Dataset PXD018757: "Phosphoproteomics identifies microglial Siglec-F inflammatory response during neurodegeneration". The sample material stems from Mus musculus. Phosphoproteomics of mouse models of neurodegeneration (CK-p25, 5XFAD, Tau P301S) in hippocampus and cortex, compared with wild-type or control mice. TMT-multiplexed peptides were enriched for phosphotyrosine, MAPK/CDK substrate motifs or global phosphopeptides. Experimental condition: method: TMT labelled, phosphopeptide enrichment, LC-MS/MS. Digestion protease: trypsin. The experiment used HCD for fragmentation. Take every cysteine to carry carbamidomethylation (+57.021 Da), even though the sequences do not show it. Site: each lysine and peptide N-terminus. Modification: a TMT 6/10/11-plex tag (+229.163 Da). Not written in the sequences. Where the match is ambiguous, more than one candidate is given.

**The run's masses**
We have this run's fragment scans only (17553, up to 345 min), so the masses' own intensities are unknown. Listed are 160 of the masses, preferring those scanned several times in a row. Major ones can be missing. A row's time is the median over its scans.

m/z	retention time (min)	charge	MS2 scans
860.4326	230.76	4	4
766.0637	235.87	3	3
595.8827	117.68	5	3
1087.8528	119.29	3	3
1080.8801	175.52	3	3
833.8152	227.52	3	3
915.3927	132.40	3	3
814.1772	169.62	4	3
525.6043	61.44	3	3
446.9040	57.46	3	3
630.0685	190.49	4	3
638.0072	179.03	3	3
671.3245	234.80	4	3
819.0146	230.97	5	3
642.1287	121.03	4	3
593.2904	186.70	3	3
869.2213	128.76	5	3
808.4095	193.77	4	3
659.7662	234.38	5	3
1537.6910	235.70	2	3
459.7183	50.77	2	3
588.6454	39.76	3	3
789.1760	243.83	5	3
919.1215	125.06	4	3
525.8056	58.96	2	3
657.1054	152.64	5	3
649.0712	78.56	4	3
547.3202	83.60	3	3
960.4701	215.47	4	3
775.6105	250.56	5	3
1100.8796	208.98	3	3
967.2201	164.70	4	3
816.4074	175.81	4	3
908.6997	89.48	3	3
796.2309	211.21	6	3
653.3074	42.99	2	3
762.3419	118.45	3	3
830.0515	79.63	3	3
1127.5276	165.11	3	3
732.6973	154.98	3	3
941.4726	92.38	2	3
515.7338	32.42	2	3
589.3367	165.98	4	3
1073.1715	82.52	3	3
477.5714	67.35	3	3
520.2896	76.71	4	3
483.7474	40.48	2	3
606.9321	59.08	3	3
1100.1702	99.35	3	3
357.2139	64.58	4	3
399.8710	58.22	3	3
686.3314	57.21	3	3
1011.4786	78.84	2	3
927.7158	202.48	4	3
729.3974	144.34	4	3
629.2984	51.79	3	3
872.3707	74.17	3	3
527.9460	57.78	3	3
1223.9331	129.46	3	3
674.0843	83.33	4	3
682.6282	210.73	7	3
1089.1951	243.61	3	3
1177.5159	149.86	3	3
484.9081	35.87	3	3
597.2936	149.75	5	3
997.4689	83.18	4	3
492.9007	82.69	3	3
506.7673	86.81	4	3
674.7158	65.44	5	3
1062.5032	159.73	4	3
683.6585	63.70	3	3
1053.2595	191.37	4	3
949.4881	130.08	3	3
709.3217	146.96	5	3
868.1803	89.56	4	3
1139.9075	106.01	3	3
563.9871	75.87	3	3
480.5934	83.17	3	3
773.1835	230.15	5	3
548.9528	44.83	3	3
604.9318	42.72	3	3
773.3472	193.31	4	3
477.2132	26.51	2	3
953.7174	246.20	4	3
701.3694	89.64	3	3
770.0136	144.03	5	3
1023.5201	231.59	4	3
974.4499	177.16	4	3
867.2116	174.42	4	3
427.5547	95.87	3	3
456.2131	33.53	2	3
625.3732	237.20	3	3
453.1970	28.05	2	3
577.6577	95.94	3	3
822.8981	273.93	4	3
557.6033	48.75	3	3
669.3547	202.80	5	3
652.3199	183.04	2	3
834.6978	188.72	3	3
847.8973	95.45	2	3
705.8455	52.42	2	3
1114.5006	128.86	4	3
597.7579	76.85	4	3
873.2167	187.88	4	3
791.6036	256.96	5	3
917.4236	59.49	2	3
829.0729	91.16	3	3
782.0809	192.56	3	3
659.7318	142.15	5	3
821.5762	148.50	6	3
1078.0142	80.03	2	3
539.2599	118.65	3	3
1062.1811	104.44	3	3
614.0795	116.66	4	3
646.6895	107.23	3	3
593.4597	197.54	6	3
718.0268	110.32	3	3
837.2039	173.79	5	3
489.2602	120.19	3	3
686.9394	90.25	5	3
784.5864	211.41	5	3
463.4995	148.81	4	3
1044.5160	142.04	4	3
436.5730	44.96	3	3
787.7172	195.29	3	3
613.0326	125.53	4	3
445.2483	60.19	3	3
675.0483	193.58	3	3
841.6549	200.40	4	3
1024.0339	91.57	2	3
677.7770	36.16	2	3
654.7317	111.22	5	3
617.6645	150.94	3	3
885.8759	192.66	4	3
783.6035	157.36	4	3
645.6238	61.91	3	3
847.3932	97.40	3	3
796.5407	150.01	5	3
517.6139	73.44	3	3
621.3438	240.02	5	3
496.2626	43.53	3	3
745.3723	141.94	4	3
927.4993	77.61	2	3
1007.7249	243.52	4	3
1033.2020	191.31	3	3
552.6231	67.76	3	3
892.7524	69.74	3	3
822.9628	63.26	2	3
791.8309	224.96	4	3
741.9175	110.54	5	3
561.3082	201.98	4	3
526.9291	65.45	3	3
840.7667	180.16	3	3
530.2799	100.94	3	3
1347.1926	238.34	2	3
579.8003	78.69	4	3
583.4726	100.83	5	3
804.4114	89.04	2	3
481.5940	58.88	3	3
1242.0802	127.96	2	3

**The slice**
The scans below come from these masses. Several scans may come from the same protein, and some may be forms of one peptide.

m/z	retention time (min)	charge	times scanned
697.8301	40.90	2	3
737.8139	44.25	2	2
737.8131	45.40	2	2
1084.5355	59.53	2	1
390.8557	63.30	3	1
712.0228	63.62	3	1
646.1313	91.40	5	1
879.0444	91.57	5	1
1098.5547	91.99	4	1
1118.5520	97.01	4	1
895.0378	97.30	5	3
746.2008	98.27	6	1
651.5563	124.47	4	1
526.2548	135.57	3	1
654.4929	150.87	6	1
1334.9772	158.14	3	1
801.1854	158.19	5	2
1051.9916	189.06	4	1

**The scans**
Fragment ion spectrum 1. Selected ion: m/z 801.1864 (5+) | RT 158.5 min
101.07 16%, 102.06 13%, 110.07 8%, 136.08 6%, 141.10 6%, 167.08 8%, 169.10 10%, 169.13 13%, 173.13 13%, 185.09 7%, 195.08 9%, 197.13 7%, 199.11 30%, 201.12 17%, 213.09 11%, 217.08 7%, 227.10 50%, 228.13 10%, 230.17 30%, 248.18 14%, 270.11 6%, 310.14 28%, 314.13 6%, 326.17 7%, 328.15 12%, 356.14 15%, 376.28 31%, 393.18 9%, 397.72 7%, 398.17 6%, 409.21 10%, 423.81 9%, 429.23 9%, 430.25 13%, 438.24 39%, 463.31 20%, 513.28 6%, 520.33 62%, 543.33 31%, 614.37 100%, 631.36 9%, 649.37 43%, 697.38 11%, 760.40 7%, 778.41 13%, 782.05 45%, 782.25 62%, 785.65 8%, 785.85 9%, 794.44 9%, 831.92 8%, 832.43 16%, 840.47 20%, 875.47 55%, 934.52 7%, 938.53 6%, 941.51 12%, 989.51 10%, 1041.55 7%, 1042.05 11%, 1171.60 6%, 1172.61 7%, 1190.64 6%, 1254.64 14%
Sequences that fit:
  AELAPETTET(ph)PVET(ph)PETVQATDLSLNPEEGSK, probability 45%
  AELAPETTET(ph)PVETPETVQATDLS(ph)LNPEEGSK, probability 10%
  AELAPETTET(ph)PVETPET(ph)VQATDLSLNPEEGSK, probability 10%
  AELAPETTET(ph)PVETPETVQAT(ph)DLSLNPEEGSK, probability 5%
Localization is not certain.
Fragment matches (first sequence):
101.07: Q immonium
102.06: E immonium
141.10: AP-CO internal
169.10: AP internal
169.13: PV-CO internal
173.13: TV-CO internal
197.13: PV internal
199.11: PE-CO internal
201.12: TV internal
217.08: TD internal
227.10: PE internal
228.13: VQ internal
230.17: cleaved tag
310.14: PET-H2O internal
326.17: PVE internal
328.15: PET internal
356.14: PEE internal
376.28: y1
429.23: y6-H2O²⁺
430.25: b2
438.24: y6²⁺
463.31: y2
520.33: y3
543.33: b3
614.37: b4
631.36: y4-H2O
649.37: y4
760.40: y5-H2O
778.41: y5
840.47: b6
875.47: y6
941.51: b7
989.51: y7
1171.60: b9
1172.61: y9-NH3
1254.64: b10-H3PO4

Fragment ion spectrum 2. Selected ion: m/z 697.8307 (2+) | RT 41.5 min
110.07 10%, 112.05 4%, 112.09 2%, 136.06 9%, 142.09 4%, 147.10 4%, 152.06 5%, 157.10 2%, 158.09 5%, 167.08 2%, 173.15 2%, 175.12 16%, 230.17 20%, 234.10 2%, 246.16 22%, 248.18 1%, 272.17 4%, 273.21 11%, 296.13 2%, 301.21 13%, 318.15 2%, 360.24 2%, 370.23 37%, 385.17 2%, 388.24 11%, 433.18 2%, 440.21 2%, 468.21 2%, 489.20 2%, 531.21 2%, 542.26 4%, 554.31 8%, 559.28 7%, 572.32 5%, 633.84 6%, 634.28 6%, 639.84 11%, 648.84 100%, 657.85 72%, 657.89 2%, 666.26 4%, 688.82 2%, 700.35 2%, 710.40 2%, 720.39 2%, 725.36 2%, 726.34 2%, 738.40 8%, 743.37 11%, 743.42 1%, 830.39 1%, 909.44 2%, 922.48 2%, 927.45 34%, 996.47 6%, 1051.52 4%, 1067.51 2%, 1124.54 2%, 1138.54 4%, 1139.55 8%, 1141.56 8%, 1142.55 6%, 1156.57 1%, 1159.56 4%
Sequences that fit:
  AS(ph)PSPSPSEAR, probability 99%
Fragment matches:
112.09: R-NH3 immonium
158.09: y1-NH3
175.12: y1
230.17: cleaved tag
246.16: y2
273.21: a1
301.21: b1
370.23: b2-H3PO4
385.17: PSEA internal
440.21: a2
468.21: b2
542.26: y5-NH3
554.31: b4-H3PO4
559.28: y5
634.28: b4-H2O
648.84: precursor-H3PO4²⁺
688.82: precursor-H2O²⁺
725.36: y7-H2O
726.34: y7-NH3
738.40: b6-H3PO4
743.37: y7
830.39: y8
909.44: y9-H2O
922.48: b8-H3PO4
927.45: y9
996.47: y10-H3PO4
1051.52: b9-H3PO4

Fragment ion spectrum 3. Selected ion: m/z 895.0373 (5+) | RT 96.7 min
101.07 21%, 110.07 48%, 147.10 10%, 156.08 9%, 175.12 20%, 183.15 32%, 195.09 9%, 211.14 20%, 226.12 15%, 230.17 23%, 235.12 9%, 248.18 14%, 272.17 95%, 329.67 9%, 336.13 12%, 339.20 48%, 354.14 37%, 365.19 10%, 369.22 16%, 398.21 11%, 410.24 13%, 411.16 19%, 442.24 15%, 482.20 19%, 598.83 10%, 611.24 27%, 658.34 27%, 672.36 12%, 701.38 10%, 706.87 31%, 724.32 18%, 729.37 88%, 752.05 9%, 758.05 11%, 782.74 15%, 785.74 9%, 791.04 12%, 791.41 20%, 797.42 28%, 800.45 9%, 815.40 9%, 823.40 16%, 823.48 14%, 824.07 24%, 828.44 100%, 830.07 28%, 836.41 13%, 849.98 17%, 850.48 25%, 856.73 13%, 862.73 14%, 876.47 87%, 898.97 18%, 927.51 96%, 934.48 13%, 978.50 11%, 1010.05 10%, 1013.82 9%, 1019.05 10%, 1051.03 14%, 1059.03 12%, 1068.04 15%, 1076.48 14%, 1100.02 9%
Sequences that fit:
  QENGAVVPLQAGDGEEGPAPQPHS(ph)PPSTKT(ph)PPANGAPPR, probability 40%
  QENGAVVPLQAGDGEEGPAPQPHS(ph)PPS(ph)TKTPPANGAPPR, probability 15%
  QENGAVVPLQAGDGEEGPAPQPHS(ph)PPST(ph)KTPPANGAPPR, probability 10%
Localization is not certain.
Fragment matches (first sequence):
101.07: Q immonium
110.07: H immonium
175.12: y1
183.15: PL-CO internal
211.14: PL internal
226.12: PQ internal
230.17: cleaved tag
235.12: PH internal
272.17: y2
339.20: PLQ internal
369.22: y3
410.24: PLQA internal
658.34: b4
701.38: a5
729.37: b5
800.45: a6
828.44: b6
849.98: y15-H3PO4²⁺
850.48: y15-H3PO4²⁺ 13C
876.47: y9
898.97: y15²⁺
927.51: b7

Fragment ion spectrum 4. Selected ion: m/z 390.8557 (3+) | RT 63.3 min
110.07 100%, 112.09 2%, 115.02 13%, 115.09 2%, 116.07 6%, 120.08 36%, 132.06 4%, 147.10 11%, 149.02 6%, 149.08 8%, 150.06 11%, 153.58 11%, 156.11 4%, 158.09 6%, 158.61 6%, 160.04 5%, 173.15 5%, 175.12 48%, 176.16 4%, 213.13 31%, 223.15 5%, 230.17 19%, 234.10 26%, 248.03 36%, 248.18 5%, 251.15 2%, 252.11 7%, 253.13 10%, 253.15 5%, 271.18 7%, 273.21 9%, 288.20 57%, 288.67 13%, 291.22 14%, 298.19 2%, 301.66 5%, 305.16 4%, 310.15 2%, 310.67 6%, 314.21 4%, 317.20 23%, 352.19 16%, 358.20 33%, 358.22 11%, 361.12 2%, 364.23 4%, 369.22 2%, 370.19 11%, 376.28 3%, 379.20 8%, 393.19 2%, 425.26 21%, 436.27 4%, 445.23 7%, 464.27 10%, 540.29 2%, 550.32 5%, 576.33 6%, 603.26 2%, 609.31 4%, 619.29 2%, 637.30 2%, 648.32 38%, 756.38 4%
Sequences that fit:
  SFS(ph)DHIR, probability 99%
Fragment matches:
110.07: H immonium
112.09: R-NH3 immonium
120.08: F immonium
158.09: y1-NH3
175.12: y1
213.13: y3²⁺
223.15: HI-CO internal
230.17: cleaved tag
251.15: HI internal
271.18: y2-NH3
288.20: y2
305.16: y5-H3PO4²⁺
317.20: b1
358.20: precursor-H3PO4³⁺
393.19: b5-H3PO4²⁺
425.26: y3
436.27: a2
464.27: b2
540.29: y4
609.31: y5-H3PO4
648.32: b4-H3PO4
756.38: y6-H3PO4

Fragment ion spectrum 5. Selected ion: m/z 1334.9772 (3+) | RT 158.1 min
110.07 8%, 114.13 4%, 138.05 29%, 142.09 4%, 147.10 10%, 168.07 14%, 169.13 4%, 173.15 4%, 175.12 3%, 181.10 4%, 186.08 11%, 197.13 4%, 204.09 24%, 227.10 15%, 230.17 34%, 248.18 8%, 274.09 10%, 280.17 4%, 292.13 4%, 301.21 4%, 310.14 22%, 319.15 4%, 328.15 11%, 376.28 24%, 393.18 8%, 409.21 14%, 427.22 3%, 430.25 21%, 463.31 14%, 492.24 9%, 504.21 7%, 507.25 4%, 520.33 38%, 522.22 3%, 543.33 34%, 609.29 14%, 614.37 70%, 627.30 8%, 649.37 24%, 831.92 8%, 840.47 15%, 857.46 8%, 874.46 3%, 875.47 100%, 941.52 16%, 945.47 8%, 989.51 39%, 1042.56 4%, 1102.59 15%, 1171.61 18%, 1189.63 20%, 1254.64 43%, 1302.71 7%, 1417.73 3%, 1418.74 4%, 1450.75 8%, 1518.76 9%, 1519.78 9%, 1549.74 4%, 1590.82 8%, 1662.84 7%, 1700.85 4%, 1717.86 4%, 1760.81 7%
Sequences that fit:
  AELAPETTET(ph)PVET(ph)PETVQATDLSLNPEEGSK with an M+1 precursor, probability 90%
  AELAPETTET(ph)PVETPET(ph)VQATDLSLNPEEGSK with an M+1 precursor, probability 5%
Localization is not certain.
Fragment matches (first sequence):
169.13: PV-CO internal
197.13: PV internal
227.10: PE internal
230.17: cleaved tag
301.21: b1
310.14: PET-H2O internal
328.15: PET internal
376.28: y1
427.22: PETV internal
430.25: b2
463.31: y2
520.33: y3
543.33: b3
614.37: b4
649.37: y4
840.47: b6
857.46: y6-H2O
875.47: y6
941.52: b7
989.51: y7
1042.56: b8
1102.59: y8
1171.61: b9
1189.63: y9
1254.64: b10-H3PO4
1302.71: y10
1417.73: y11
1418.74: y11 13C
1450.75: b12-H3PO4
1700.85: y14-NH3
1717.86: y14
1760.81: b14-H3PO4

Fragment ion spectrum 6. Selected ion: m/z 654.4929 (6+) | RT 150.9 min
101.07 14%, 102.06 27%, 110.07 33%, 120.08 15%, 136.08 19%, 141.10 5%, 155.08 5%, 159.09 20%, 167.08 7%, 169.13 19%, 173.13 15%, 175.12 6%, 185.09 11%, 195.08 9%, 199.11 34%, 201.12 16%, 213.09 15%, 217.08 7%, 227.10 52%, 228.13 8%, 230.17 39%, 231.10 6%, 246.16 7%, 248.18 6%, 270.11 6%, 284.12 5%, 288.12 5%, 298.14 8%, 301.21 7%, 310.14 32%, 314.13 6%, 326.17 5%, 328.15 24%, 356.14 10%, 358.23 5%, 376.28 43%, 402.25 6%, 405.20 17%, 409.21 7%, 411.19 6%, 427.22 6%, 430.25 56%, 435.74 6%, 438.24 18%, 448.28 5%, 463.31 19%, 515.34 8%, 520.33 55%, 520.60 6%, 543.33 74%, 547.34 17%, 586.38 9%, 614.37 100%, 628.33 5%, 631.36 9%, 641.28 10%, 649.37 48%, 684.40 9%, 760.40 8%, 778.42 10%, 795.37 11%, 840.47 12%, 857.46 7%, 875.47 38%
Sequences that fit:
  AELAPET(ph)TETPVETPETVQATDLSLNPEEGSK, probability 35%
  AELAPETTET(ph)PVETPETVQATDLSLNPEEGSK, probability 25%
  AELAPETT(ph)ETPVETPETVQATDLSLNPEEGSK, probability 15%
  AELAPETTETPVET(ph)PETVQATDLSLNPEEGSK, probability 5%
Localization is not certain.
Fragment matches (first sequence):
101.07: Q immonium
102.06: E immonium
173.13: TV-CO internal
199.11: TP internal
201.12: TV internal
213.09: TE-H2O internal
217.08: TD internal
227.10: PE internal
228.13: VQ internal
230.17: cleaved tag
231.10: TE internal
270.11: ATD-H2O internal
288.12: ATD internal
298.14: APE internal
301.21: b1
310.14: ETP-H2O internal
326.17: PVE internal
328.15: ETP internal
356.14: PEE internal
376.28: y1
402.25: a2
427.22: ETPV internal
430.25: b2
438.24: y6²⁺
463.31: y2
515.34: a3
520.33: y3
543.33: b3
586.38: a4
614.37: b4
631.36: y4-H2O
649.37: y4
760.40: y5-H2O
778.42: y5
840.47: b6
857.46: y6-H2O
875.47: y6

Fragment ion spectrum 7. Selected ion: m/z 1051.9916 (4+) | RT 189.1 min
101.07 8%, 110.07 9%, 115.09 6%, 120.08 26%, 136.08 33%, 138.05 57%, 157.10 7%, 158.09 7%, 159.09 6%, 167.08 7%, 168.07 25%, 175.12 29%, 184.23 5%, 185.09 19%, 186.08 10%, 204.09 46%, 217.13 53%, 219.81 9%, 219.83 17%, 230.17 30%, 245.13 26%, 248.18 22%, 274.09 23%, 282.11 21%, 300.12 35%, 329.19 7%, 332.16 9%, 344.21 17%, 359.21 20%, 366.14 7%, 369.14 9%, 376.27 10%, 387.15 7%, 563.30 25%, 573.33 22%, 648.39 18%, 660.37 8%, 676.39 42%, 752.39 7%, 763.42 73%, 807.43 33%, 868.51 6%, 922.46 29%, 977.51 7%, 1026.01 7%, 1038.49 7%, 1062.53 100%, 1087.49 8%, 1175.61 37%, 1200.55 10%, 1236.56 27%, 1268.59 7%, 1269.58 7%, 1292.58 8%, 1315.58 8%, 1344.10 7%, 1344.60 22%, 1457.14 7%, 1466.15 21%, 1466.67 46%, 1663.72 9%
Sequences that fit:
  EFGISPSDIPFSQGGGSRPDLS(ph)PSYDYDDFSPSITR with an M+2 precursor, probability 30%
  EFGISPSDIPFSQGGGSRPDLSPSY(ph)DYDDFSPSITR with an M+2 precursor, probability 25%
  EFGISPSDIPFS(ph)QGGGSRPDLSPSYDYDDFSPSITR with an M+2 precursor, probability 10%
  EFGISPSDIPFSQGGGS(ph)RPDLSPSYDYDDFSPSITR with an M+2 precursor, probability 10%
Localization is not certain.
Fragment matches (first sequence):
101.07: Q immonium
120.08: F immonium
136.08: Y immonium
157.10: SP-CO internal
158.09: y1-NH3
167.08: SP-H2O internal
175.12: y1
185.09: SP internal
217.13: PF-CO internal
230.17: cleaved tag
245.13: PF internal
282.11: PSD-H2O internal
300.12: PSD internal
332.16: PFS internal
359.21: b1
387.15: SPSD internal
563.30: b3
573.33: y5
648.39: a4
660.37: y6
676.39: b4
763.42: b5
807.43: y7
922.46: y8
1062.53: b8
1175.61: b9
1200.55: y10
1315.58: y11
1663.72: y30-NH3²⁺

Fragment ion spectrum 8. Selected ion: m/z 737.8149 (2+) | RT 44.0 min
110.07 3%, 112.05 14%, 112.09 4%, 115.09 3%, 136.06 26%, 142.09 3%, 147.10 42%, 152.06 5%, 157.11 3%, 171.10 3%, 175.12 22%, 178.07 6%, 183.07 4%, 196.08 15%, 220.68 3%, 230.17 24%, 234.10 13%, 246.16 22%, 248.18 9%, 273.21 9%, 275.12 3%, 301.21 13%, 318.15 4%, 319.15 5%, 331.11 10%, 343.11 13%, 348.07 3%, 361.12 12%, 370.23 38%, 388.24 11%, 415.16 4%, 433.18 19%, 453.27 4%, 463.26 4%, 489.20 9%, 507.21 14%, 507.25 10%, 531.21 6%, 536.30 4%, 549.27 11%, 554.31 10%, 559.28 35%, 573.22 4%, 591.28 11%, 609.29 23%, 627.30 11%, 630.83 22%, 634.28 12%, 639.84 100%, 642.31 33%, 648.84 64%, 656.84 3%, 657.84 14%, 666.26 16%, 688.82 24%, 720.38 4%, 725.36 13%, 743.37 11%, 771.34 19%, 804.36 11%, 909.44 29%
Relative to scan 2, this peptide measures about 79.97 Da heavier. Shared peaks include scan 2's b1, y1, y2, y5 and y7.
Sequences that fit:
  AS(ph)PS(ph)PSPSEAR, probability 55%
  AS(ph)PSPS(ph)PSEAR, probability 40%
Localization is not certain.
Fragment matches (first sequence):
112.09: R-NH3 immonium
157.11: y1-H2O
175.12: y1
230.17: cleaved tag
246.16: y2
273.21: a1
301.21: b1
370.23: b2-H3PO4
559.28: y5
634.28: b4-H3PO4
688.82: precursor-H3PO4²⁺
725.36: y7-H2O
743.37: y7
909.44: y9-H3PO4

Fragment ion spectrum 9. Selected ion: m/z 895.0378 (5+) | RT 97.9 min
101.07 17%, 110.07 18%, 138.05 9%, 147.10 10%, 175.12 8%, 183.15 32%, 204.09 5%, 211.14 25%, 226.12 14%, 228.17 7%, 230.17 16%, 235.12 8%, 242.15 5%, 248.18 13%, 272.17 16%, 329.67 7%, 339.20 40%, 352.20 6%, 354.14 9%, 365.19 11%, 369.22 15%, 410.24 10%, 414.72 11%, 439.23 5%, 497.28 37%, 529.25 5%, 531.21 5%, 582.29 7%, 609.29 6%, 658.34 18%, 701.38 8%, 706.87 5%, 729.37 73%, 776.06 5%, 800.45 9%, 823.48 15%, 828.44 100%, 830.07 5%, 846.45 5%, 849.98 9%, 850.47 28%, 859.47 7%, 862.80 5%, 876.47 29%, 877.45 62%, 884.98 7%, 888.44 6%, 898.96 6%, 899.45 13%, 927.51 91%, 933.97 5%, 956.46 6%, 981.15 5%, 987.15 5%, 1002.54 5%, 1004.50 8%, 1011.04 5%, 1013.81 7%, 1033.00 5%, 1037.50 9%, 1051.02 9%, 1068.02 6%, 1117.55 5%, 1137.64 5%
Sequences that fit:
  QENGAVVPLQAGDGEEGPAPQPHS(ph)PPSTKT(ph)PPANGAPPR, probability 60%
  QENGAVVPLQAGDGEEGPAPQPHS(ph)PPS(ph)TKTPPANGAPPR, probability 15%
  QENGAVVPLQAGDGEEGPAPQPHS(ph)PPST(ph)KTPPANGAPPR, probability 10%
Localization is not certain.
Fragment matches (first sequence):
101.07: Q immonium
110.07: H immonium
175.12: y1
183.15: PL-CO internal
211.14: PL internal
226.12: PQ internal
230.17: cleaved tag
235.12: PH internal
242.15: LQ internal
272.17: y2
339.20: PLQ internal
352.20: y3-NH3
369.22: y3
410.24: PLQA internal
497.28: y5
582.29: PLQAGD internal
658.34: b4
701.38: a5
729.37: b5
800.45: a6
828.44: b6
849.98: y15-H3PO4²⁺
876.47: y9
898.96: y15²⁺
927.51: b7
1137.64: b9

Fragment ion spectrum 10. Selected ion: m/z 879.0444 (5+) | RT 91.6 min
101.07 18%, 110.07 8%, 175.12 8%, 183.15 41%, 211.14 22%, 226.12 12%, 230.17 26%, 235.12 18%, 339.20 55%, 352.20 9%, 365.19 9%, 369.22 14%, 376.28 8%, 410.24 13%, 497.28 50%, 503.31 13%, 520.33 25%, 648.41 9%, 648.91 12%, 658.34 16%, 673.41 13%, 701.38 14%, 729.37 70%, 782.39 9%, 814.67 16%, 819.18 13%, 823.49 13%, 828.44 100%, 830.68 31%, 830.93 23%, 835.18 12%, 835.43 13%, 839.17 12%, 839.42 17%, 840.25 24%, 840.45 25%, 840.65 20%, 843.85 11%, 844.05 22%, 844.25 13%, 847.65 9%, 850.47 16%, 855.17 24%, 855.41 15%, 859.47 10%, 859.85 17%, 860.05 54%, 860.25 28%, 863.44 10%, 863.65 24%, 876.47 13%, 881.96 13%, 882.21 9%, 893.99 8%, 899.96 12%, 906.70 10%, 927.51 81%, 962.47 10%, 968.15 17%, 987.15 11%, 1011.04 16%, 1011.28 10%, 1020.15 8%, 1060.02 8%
Sequences that fit:
  QENGAVVPLQAGDGEEGPAPQPHS(ph)PPSTKTPPANGAPPR, probability 30%
  QENGAVVPLQAGDGEEGPAPQPHSPPSTKT(ph)PPANGAPPR, probability 20%
  QENGAVVPLQAGDGEEGPAPQPHSPPS(ph)TKTPPANGAPPR, probability 5%
Localization is not certain.
Fragment matches (first sequence):
101.07: Q immonium
110.07: H immonium
175.12: y1
226.12: GPA internal
230.17: cleaved tag
339.20: PLQ internal
352.20: y3-NH3
369.22: y3
410.24: PLQA internal
497.28: y5
658.34: b4
701.38: a5
729.37: b5
828.44: b6
850.47: y15-NH3²⁺
876.47: y9
927.51: b7

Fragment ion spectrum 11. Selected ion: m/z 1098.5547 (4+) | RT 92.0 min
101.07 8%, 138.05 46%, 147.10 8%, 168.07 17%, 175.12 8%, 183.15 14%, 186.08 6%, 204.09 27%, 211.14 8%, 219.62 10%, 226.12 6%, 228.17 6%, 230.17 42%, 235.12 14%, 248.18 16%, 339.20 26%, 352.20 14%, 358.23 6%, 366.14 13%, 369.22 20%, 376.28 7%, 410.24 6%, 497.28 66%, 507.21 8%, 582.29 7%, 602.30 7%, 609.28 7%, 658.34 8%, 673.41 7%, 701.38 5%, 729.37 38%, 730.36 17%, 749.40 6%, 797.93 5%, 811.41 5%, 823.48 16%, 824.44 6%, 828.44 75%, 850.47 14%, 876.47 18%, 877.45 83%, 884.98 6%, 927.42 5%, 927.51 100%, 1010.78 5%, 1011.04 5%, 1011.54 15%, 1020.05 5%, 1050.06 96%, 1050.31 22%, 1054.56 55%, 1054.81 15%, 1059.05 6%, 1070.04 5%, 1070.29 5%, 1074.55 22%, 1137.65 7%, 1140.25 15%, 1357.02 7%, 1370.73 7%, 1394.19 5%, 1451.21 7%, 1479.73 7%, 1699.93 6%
Sequences that fit:
  QENGAVVPLQAGDGEEGPAPQPHS(ph)PPSTKTPPANGAPPR, probability 70%
  QENGAVVPLQAGDGEEGPAPQPHSPPSTKT(ph)PPANGAPPR, probability 15%
Localization is not certain.
Fragment matches (first sequence):
101.07: Q immonium
175.12: y1
226.12: GPA internal
230.17: cleaved tag
339.20: PLQ internal
352.20: y3-NH3
358.23: b1
369.22: y3
410.24: PLQA internal
497.28: y5
582.29: PLQAGD internal
658.34: b4
701.38: a5
729.37: b5
828.44: b6
850.47: y15-NH3²⁺
876.47: y9
927.51: b7
1137.65: b9
1699.93: y15-NH3

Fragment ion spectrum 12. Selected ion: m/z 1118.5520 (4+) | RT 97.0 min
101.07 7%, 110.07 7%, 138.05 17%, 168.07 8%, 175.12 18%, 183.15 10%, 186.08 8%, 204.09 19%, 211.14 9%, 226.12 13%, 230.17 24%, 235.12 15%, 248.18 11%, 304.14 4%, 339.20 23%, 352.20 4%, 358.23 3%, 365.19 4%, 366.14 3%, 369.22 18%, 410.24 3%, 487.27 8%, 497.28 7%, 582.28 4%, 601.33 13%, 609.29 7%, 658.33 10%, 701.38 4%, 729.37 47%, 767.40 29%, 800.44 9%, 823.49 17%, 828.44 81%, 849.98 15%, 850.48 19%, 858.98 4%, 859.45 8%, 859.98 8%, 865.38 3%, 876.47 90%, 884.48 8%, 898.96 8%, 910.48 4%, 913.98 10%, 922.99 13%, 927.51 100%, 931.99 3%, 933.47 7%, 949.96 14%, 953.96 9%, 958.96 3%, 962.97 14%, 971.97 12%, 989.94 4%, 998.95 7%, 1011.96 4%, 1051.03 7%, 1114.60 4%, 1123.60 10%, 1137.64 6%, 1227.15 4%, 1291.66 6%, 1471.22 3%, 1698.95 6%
Sequences that fit:
  QENGAVVPLQAGDGEEGPAPQPHS(ph)PPSTKT(ph)PPANGAPPR, probability 45%
  QENGAVVPLQAGDGEEGPAPQPHS(ph)PPS(ph)TKTPPANGAPPR, probability 30%
  QENGAVVPLQAGDGEEGPAPQPHS(ph)PPST(ph)KTPPANGAPPR, probability 15%
Localization is not certain.
Fragment matches (first sequence):
101.07: Q immonium
110.07: H immonium
175.12: y1
183.15: PL-CO internal
211.14: PL internal
226.12: PQ internal
230.17: cleaved tag
235.12: PH internal
339.20: PLQ internal
352.20: y3-NH3
358.23: b1
369.22: y3
410.24: PLQA internal
487.27: b2
497.28: y5
582.28: PLQAGD internal
658.33: b4
701.38: a5
729.37: b5
800.44: a6
828.44: b6
849.98: y15-H3PO4²⁺
850.48: y15-H3PO4²⁺ 13C
859.45: y9-NH3
876.47: y9
898.96: y15²⁺
910.48: b7-NH3
927.51: b7
933.47: y16-H3PO4²⁺
1137.64: b9
1698.95: y15-H3PO4

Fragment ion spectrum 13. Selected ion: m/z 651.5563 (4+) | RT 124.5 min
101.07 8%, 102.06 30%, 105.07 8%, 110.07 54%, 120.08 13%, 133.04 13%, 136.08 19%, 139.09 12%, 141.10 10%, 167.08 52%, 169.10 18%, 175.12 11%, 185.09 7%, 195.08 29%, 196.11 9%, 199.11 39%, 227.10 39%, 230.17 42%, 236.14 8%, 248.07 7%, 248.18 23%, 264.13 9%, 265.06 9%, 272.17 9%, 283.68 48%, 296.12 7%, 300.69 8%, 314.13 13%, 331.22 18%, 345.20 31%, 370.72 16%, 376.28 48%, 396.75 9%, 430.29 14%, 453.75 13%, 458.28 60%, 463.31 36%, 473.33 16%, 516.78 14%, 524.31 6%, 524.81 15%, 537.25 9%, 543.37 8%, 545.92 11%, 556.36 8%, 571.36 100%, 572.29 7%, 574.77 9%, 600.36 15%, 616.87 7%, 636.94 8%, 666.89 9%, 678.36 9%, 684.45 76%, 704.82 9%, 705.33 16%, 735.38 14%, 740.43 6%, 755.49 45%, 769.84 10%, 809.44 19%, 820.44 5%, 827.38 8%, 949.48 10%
Sequences that fit:
  DIILAPESCEGS(ph)PSS(ph)AHSK, probability 60%
  DIILAPESCEGSPS(ph)S(ph)AHSK, probability 35%
Localization is not certain.
Fragment matches (first sequence):
102.06: E immonium
110.07: H immonium
133.04: C(cam) immonium
141.10: AP-CO internal
167.08: PS-H2O internal
169.10: AP internal
185.09: PS internal
199.11: PE-CO internal
227.10: PE internal
230.17: cleaved tag
248.07: SC internal
265.06: S(ph)P internal
296.12: PES-H2O internal
300.69: y3²⁺
314.13: PES internal
345.20: b1
370.72: y5-H3PO4²⁺
376.28: y1
430.29: a2
458.28: b2
463.31: y2
543.37: a3
571.36: b3
574.77: y9-H3PO4²⁺
600.36: y3
684.45: b4
740.43: y5-H3PO4
755.49: b5

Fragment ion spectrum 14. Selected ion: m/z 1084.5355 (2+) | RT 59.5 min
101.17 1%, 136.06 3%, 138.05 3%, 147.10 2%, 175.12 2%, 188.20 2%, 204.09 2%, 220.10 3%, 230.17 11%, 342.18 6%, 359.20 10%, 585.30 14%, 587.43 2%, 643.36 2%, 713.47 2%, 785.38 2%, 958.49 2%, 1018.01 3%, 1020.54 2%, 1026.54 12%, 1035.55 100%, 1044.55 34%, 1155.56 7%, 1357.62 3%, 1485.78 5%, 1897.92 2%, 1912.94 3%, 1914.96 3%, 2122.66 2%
Sequences that fit:
  KGS(ph)SDELQAEPEPSR, probability 98%
Fragment matches:
175.12: y1
230.17: cleaved tag
342.18: y3-NH3
359.20: y3
585.30: y5
587.43: b1
643.36: b8-H3PO4²⁺
713.47: b3-H3PO4
785.38: y7
1035.55: precursor-H3PO4²⁺
1155.56: y10
1357.62: y12
1485.78: b10-H3PO4

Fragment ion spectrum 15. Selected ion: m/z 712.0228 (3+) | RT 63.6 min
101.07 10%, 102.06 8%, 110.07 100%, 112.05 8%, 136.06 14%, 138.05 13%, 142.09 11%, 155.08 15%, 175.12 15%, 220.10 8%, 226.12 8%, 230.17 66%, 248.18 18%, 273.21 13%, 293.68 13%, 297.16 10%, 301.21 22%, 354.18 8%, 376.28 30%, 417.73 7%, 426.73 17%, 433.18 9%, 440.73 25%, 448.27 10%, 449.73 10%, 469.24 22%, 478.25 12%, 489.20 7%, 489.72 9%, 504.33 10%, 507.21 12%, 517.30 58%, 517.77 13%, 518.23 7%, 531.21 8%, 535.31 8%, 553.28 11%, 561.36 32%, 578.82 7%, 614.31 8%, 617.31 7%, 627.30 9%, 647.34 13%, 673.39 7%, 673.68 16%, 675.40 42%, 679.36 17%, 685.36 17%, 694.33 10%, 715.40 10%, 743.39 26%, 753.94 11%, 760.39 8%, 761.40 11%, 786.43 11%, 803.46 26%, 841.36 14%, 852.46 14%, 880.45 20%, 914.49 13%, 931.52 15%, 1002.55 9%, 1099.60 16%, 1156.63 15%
Sequences that fit:
  AFS(ph)PEHGPAQQNGQK, probability 99%
Fragment matches:
101.07: Q immonium
102.06: E immonium
110.07: H immonium
155.08: GP internal
226.12: GPA internal
230.17: cleaved tag
273.21: a1
297.16: PAQ internal
301.21: b1
354.18: GPAQ internal
376.28: y1
440.73: b6-H3PO4²⁺
448.27: b2
469.24: b7-H3PO4²⁺
489.72: b6²⁺
504.33: y2
517.30: b3-H3PO4
517.77: b8-H3PO4²⁺
518.23: b7²⁺
553.28: b9-H3PO4²⁺
561.36: y3
578.82: y9²⁺
617.31: b10-H3PO4²⁺
647.34: y10²⁺
675.40: y4
679.36: precursor-H3PO4³⁺
743.39: b5-H3PO4
760.39: y12²⁺
786.43: y5-NH3
803.46: y5
841.36: b5
880.45: b6-H3PO4
914.49: y6-NH3
931.52: y6
1002.55: y7
1099.60: y8
1156.63: y9

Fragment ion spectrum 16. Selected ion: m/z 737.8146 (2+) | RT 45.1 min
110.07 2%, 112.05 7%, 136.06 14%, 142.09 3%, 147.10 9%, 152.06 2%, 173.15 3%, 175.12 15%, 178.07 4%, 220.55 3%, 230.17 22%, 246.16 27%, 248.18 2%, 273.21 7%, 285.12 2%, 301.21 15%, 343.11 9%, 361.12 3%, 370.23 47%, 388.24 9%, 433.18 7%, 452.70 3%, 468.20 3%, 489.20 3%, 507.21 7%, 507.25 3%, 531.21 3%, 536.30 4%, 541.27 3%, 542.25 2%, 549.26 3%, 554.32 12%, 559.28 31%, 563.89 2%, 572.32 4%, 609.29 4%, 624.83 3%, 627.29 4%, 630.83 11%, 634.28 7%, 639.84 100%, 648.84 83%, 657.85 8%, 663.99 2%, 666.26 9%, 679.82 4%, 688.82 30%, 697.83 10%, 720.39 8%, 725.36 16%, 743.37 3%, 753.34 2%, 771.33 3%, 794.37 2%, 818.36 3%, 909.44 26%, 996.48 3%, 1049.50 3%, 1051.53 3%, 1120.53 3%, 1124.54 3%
Against scan 2, this peptide measures about 79.97 Da heavier. Recurring here: scan 2's b1, b2, y1, y2 and y5.
Sequences that fit:
  AS(ph)PSPS(ph)PSEAR, probability 70%
  AS(ph)PS(ph)PSPSEAR, probability 30%
Localization is not certain.
Fragment matches (first sequence):
175.12: y1
230.17: cleaved tag
246.16: y2
273.21: a1
301.21: b1
370.23: b2-H3PO4
468.20: b2
541.27: y5-H2O
542.25: y5-NH3
554.32: b4-H3PO4
559.28: y5
634.28: b4-H2O
688.82: precursor-H3PO4²⁺
725.36: y7-H3PO4
818.36: b6-H3PO4
909.44: y9-H3PO4

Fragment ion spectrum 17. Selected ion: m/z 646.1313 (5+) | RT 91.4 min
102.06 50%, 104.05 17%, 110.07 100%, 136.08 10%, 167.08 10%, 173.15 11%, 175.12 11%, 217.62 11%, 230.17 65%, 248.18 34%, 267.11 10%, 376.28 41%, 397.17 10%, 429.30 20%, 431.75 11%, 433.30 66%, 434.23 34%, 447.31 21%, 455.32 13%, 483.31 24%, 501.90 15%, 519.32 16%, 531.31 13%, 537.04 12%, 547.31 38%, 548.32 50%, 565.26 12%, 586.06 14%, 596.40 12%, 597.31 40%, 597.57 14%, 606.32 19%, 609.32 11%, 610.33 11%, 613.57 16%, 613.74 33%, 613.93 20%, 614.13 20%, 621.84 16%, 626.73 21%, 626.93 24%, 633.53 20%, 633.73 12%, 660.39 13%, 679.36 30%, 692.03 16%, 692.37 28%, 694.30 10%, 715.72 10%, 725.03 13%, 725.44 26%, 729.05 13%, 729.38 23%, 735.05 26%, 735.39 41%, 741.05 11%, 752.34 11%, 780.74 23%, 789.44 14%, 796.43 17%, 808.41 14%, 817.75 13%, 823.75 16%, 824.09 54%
Sequences that fit:
  GM(ox)IIEHEGDRPAS(ph)KTEIEMDGK, probability 50%
  GM(ox)IIEHEGDRPASKT(ph)EIEMDGK, probability 40%
Localization is not certain.
Fragment matches (first sequence):
102.06: E immonium
104.05: M immonium
110.07: H immonium
230.17: cleaved tag
376.28: y1
433.30: y2
434.23: b2
483.31: b3-CH4SO
519.32: a3
547.31: b3
548.32: y3
596.40: b4-CH4SO
660.39: b4
679.36: y4
725.44: b5-CH4SO
789.44: b5
808.41: y5

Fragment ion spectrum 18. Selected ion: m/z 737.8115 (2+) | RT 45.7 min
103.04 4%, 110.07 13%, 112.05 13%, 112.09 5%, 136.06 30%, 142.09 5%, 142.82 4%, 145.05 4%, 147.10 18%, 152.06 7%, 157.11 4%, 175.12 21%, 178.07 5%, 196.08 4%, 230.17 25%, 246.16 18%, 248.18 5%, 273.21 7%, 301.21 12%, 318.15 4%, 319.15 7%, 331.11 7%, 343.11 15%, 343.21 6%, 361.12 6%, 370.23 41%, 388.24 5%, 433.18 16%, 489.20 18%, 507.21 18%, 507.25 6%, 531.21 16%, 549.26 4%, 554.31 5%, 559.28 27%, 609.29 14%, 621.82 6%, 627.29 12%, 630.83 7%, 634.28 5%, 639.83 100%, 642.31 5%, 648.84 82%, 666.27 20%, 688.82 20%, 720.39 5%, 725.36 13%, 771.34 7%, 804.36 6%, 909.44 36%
Against scan 2, this peptide measures about 79.96 Da heavier. Recurring here: that scan's b1, y1, y2 and y5.
Sequences that fit:
  AS(ph)PSPS(ph)PSEAR, probability 90%
Fragment matches:
112.09: R-NH3 immonium
157.11: y1-H2O
175.12: y1
230.17: cleaved tag
246.16: y2
273.21: a1
301.21: b1
370.23: b2-H3PO4
554.31: b4-H3PO4
559.28: y5
634.28: b4-H2O
688.82: precursor-H3PO4²⁺
725.36: y7-H3PO4
909.44: y9-H3PO4

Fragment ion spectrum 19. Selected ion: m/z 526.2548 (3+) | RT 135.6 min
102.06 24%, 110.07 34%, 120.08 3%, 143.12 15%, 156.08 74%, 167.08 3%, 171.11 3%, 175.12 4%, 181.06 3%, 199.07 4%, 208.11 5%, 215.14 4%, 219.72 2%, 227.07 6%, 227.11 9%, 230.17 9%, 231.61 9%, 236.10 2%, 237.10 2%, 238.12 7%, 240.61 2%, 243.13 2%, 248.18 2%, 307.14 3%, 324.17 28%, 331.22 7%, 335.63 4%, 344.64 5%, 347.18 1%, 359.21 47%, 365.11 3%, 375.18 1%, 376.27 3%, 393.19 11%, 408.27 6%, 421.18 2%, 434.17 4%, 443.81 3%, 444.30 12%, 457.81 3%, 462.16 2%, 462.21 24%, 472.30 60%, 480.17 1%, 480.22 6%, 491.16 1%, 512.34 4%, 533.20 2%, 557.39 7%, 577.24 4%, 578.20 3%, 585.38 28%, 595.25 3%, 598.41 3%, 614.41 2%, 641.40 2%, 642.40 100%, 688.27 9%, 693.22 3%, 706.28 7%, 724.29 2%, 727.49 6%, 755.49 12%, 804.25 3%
Sequences that fit:
  ELLGLEDSS(ph)PAH, probability 98%
Fragment matches:
102.06: E immonium
110.07: H immonium
143.12: LG-CO internal
156.08: y1
171.11: LG internal
215.14: LE-CO internal
227.11: y2
230.17: cleaved tag
240.61: y5-H3PO4²⁺
243.13: LE internal
324.17: y3
331.22: a1
359.21: b1
393.19: y4-H3PO4
444.30: a2
472.30: b2
480.22: y5-H3PO4
491.16: y4
557.39: a3
578.20: y5
585.38: b3
595.25: y6-H3PO4
614.41: a4
642.40: b4
693.22: y6
724.29: y7-H3PO4
727.49: a5
755.49: b5
804.25: y7-H2O

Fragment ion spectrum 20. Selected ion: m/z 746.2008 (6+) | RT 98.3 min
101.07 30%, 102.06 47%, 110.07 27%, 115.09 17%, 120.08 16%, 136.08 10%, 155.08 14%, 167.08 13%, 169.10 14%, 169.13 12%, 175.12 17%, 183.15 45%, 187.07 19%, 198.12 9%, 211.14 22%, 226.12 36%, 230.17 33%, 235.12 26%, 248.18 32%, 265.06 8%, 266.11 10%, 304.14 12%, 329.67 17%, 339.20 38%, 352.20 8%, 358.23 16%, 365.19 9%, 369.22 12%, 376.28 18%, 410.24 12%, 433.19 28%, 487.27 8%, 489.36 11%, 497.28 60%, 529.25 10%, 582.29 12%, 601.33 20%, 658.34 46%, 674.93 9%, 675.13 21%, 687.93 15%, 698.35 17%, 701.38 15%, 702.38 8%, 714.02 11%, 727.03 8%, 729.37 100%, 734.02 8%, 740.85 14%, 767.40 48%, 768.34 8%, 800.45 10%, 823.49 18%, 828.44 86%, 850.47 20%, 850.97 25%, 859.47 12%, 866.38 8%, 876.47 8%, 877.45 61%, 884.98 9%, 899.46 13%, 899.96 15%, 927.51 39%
Sequences that fit:
  QENGAVVPLQAGDGEEGPAPQPHS(ph)PPSTKT(ph)PPAN(deam)GAPPR, probability 90%
Fragment matches:
101.07: Q immonium
102.06: E immonium
110.07: H immonium
175.12: y1
226.12: GPA internal
230.17: cleaved tag
339.20: PLQ internal
352.20: y3-NH3
358.23: b1
369.22: y3
410.24: PLQA internal
487.27: b2
497.28: y5
582.29: PLQAGD internal
658.34: b4
701.38: a5
729.37: b5
800.45: a6
828.44: b6
850.47: y15-H3PO4²⁺
850.97: y15-H3PO4²⁺ 13C
877.45: y9
899.46: y15²⁺
899.96: y15²⁺ 13C
927.51: b7

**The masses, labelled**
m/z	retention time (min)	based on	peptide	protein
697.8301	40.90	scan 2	AS(ph)PSPSPSEAR	Prrt2
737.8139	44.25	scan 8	AS(ph)PS(ph)PSPSEAR (site uncertain)	Prrt2
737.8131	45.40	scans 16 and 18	AS(ph)PSPS(ph)PSEAR	Prrt2
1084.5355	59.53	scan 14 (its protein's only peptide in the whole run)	KGS(ph)SDELQAEPEPSR	Dlg1 (rests on one peptide)
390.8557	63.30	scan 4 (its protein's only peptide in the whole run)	SFS(ph)DHIR	Dlc1 (rests on one peptide)
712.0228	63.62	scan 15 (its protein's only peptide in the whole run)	AFS(ph)PEHGPAQQNGQK	Shisa9 (rests on one peptide)
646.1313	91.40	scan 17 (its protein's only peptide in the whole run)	GM(ox)IIEHEGDRPAS(ph)KTEIEMDGK (site uncertain)	Slc8a1 (rests on one peptide)
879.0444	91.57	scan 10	QENGAVVPLQAGDGEEGPAPQPHS(ph)PPSTKTPPANGAPPR (only a guess)	Prrt2, if the peptide is right
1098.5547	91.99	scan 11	QENGAVVPLQAGDGEEGPAPQPHS(ph)PPSTKTPPANGAPPR (uncertain)	Prrt2, if the peptide is right
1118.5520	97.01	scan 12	QENGAVVPLQAGDGEEGPAPQPHS(ph)PPSTKT(ph)PPANGAPPR (site uncertain)	Prrt2
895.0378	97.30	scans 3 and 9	QENGAVVPLQAGDGEEGPAPQPHS(ph)PPSTKT(ph)PPANGAPPR (site uncertain)	Prrt2
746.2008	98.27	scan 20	QENGAVVPLQAGDGEEGPAPQPHS(ph)PPSTKT(ph)PPAN(deam)GAPPR	Prrt2
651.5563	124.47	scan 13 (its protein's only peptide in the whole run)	DIILAPESCEGS(ph)PSS(ph)AHSK (site uncertain)	Llgl1 (rests on one peptide)
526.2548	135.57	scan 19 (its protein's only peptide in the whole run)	ELLGLEDSS(ph)PAH	Pgbd5 (rests on one peptide)
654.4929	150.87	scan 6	AELAPET(ph)TETPVETPETVQATDLSLNPEEGSK (site uncertain)	Prrt2
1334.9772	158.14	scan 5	AELAPETTET(ph)PVET(ph)PETVQATDLSLNPEEGSK with an M+1 precursor (site uncertain)	Prrt2
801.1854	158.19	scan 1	AELAPETTET(ph)PVET(ph)PETVQATDLSLNPEEGSK (only a guess)	Prrt2, if the peptide is right
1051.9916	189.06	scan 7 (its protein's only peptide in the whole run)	EFGISPSDIPFSQGGGSRPDLS(ph)PSYDYDDFSPSITR with an M+2 precursor (only a guess)	Kif2a, if the peptide is right (rests on one peptide)

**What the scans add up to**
- Scans 2, 5, 6, 8, 9, 12, 16, 18 and 20: 3 peptides of Proline-rich transmembrane protein 2 (Prrt2, E9PUL5). These scans cover residues 65-107 and 185-223 of its 346 residues. Scans 1, 3, 10 and 11 may belong here too.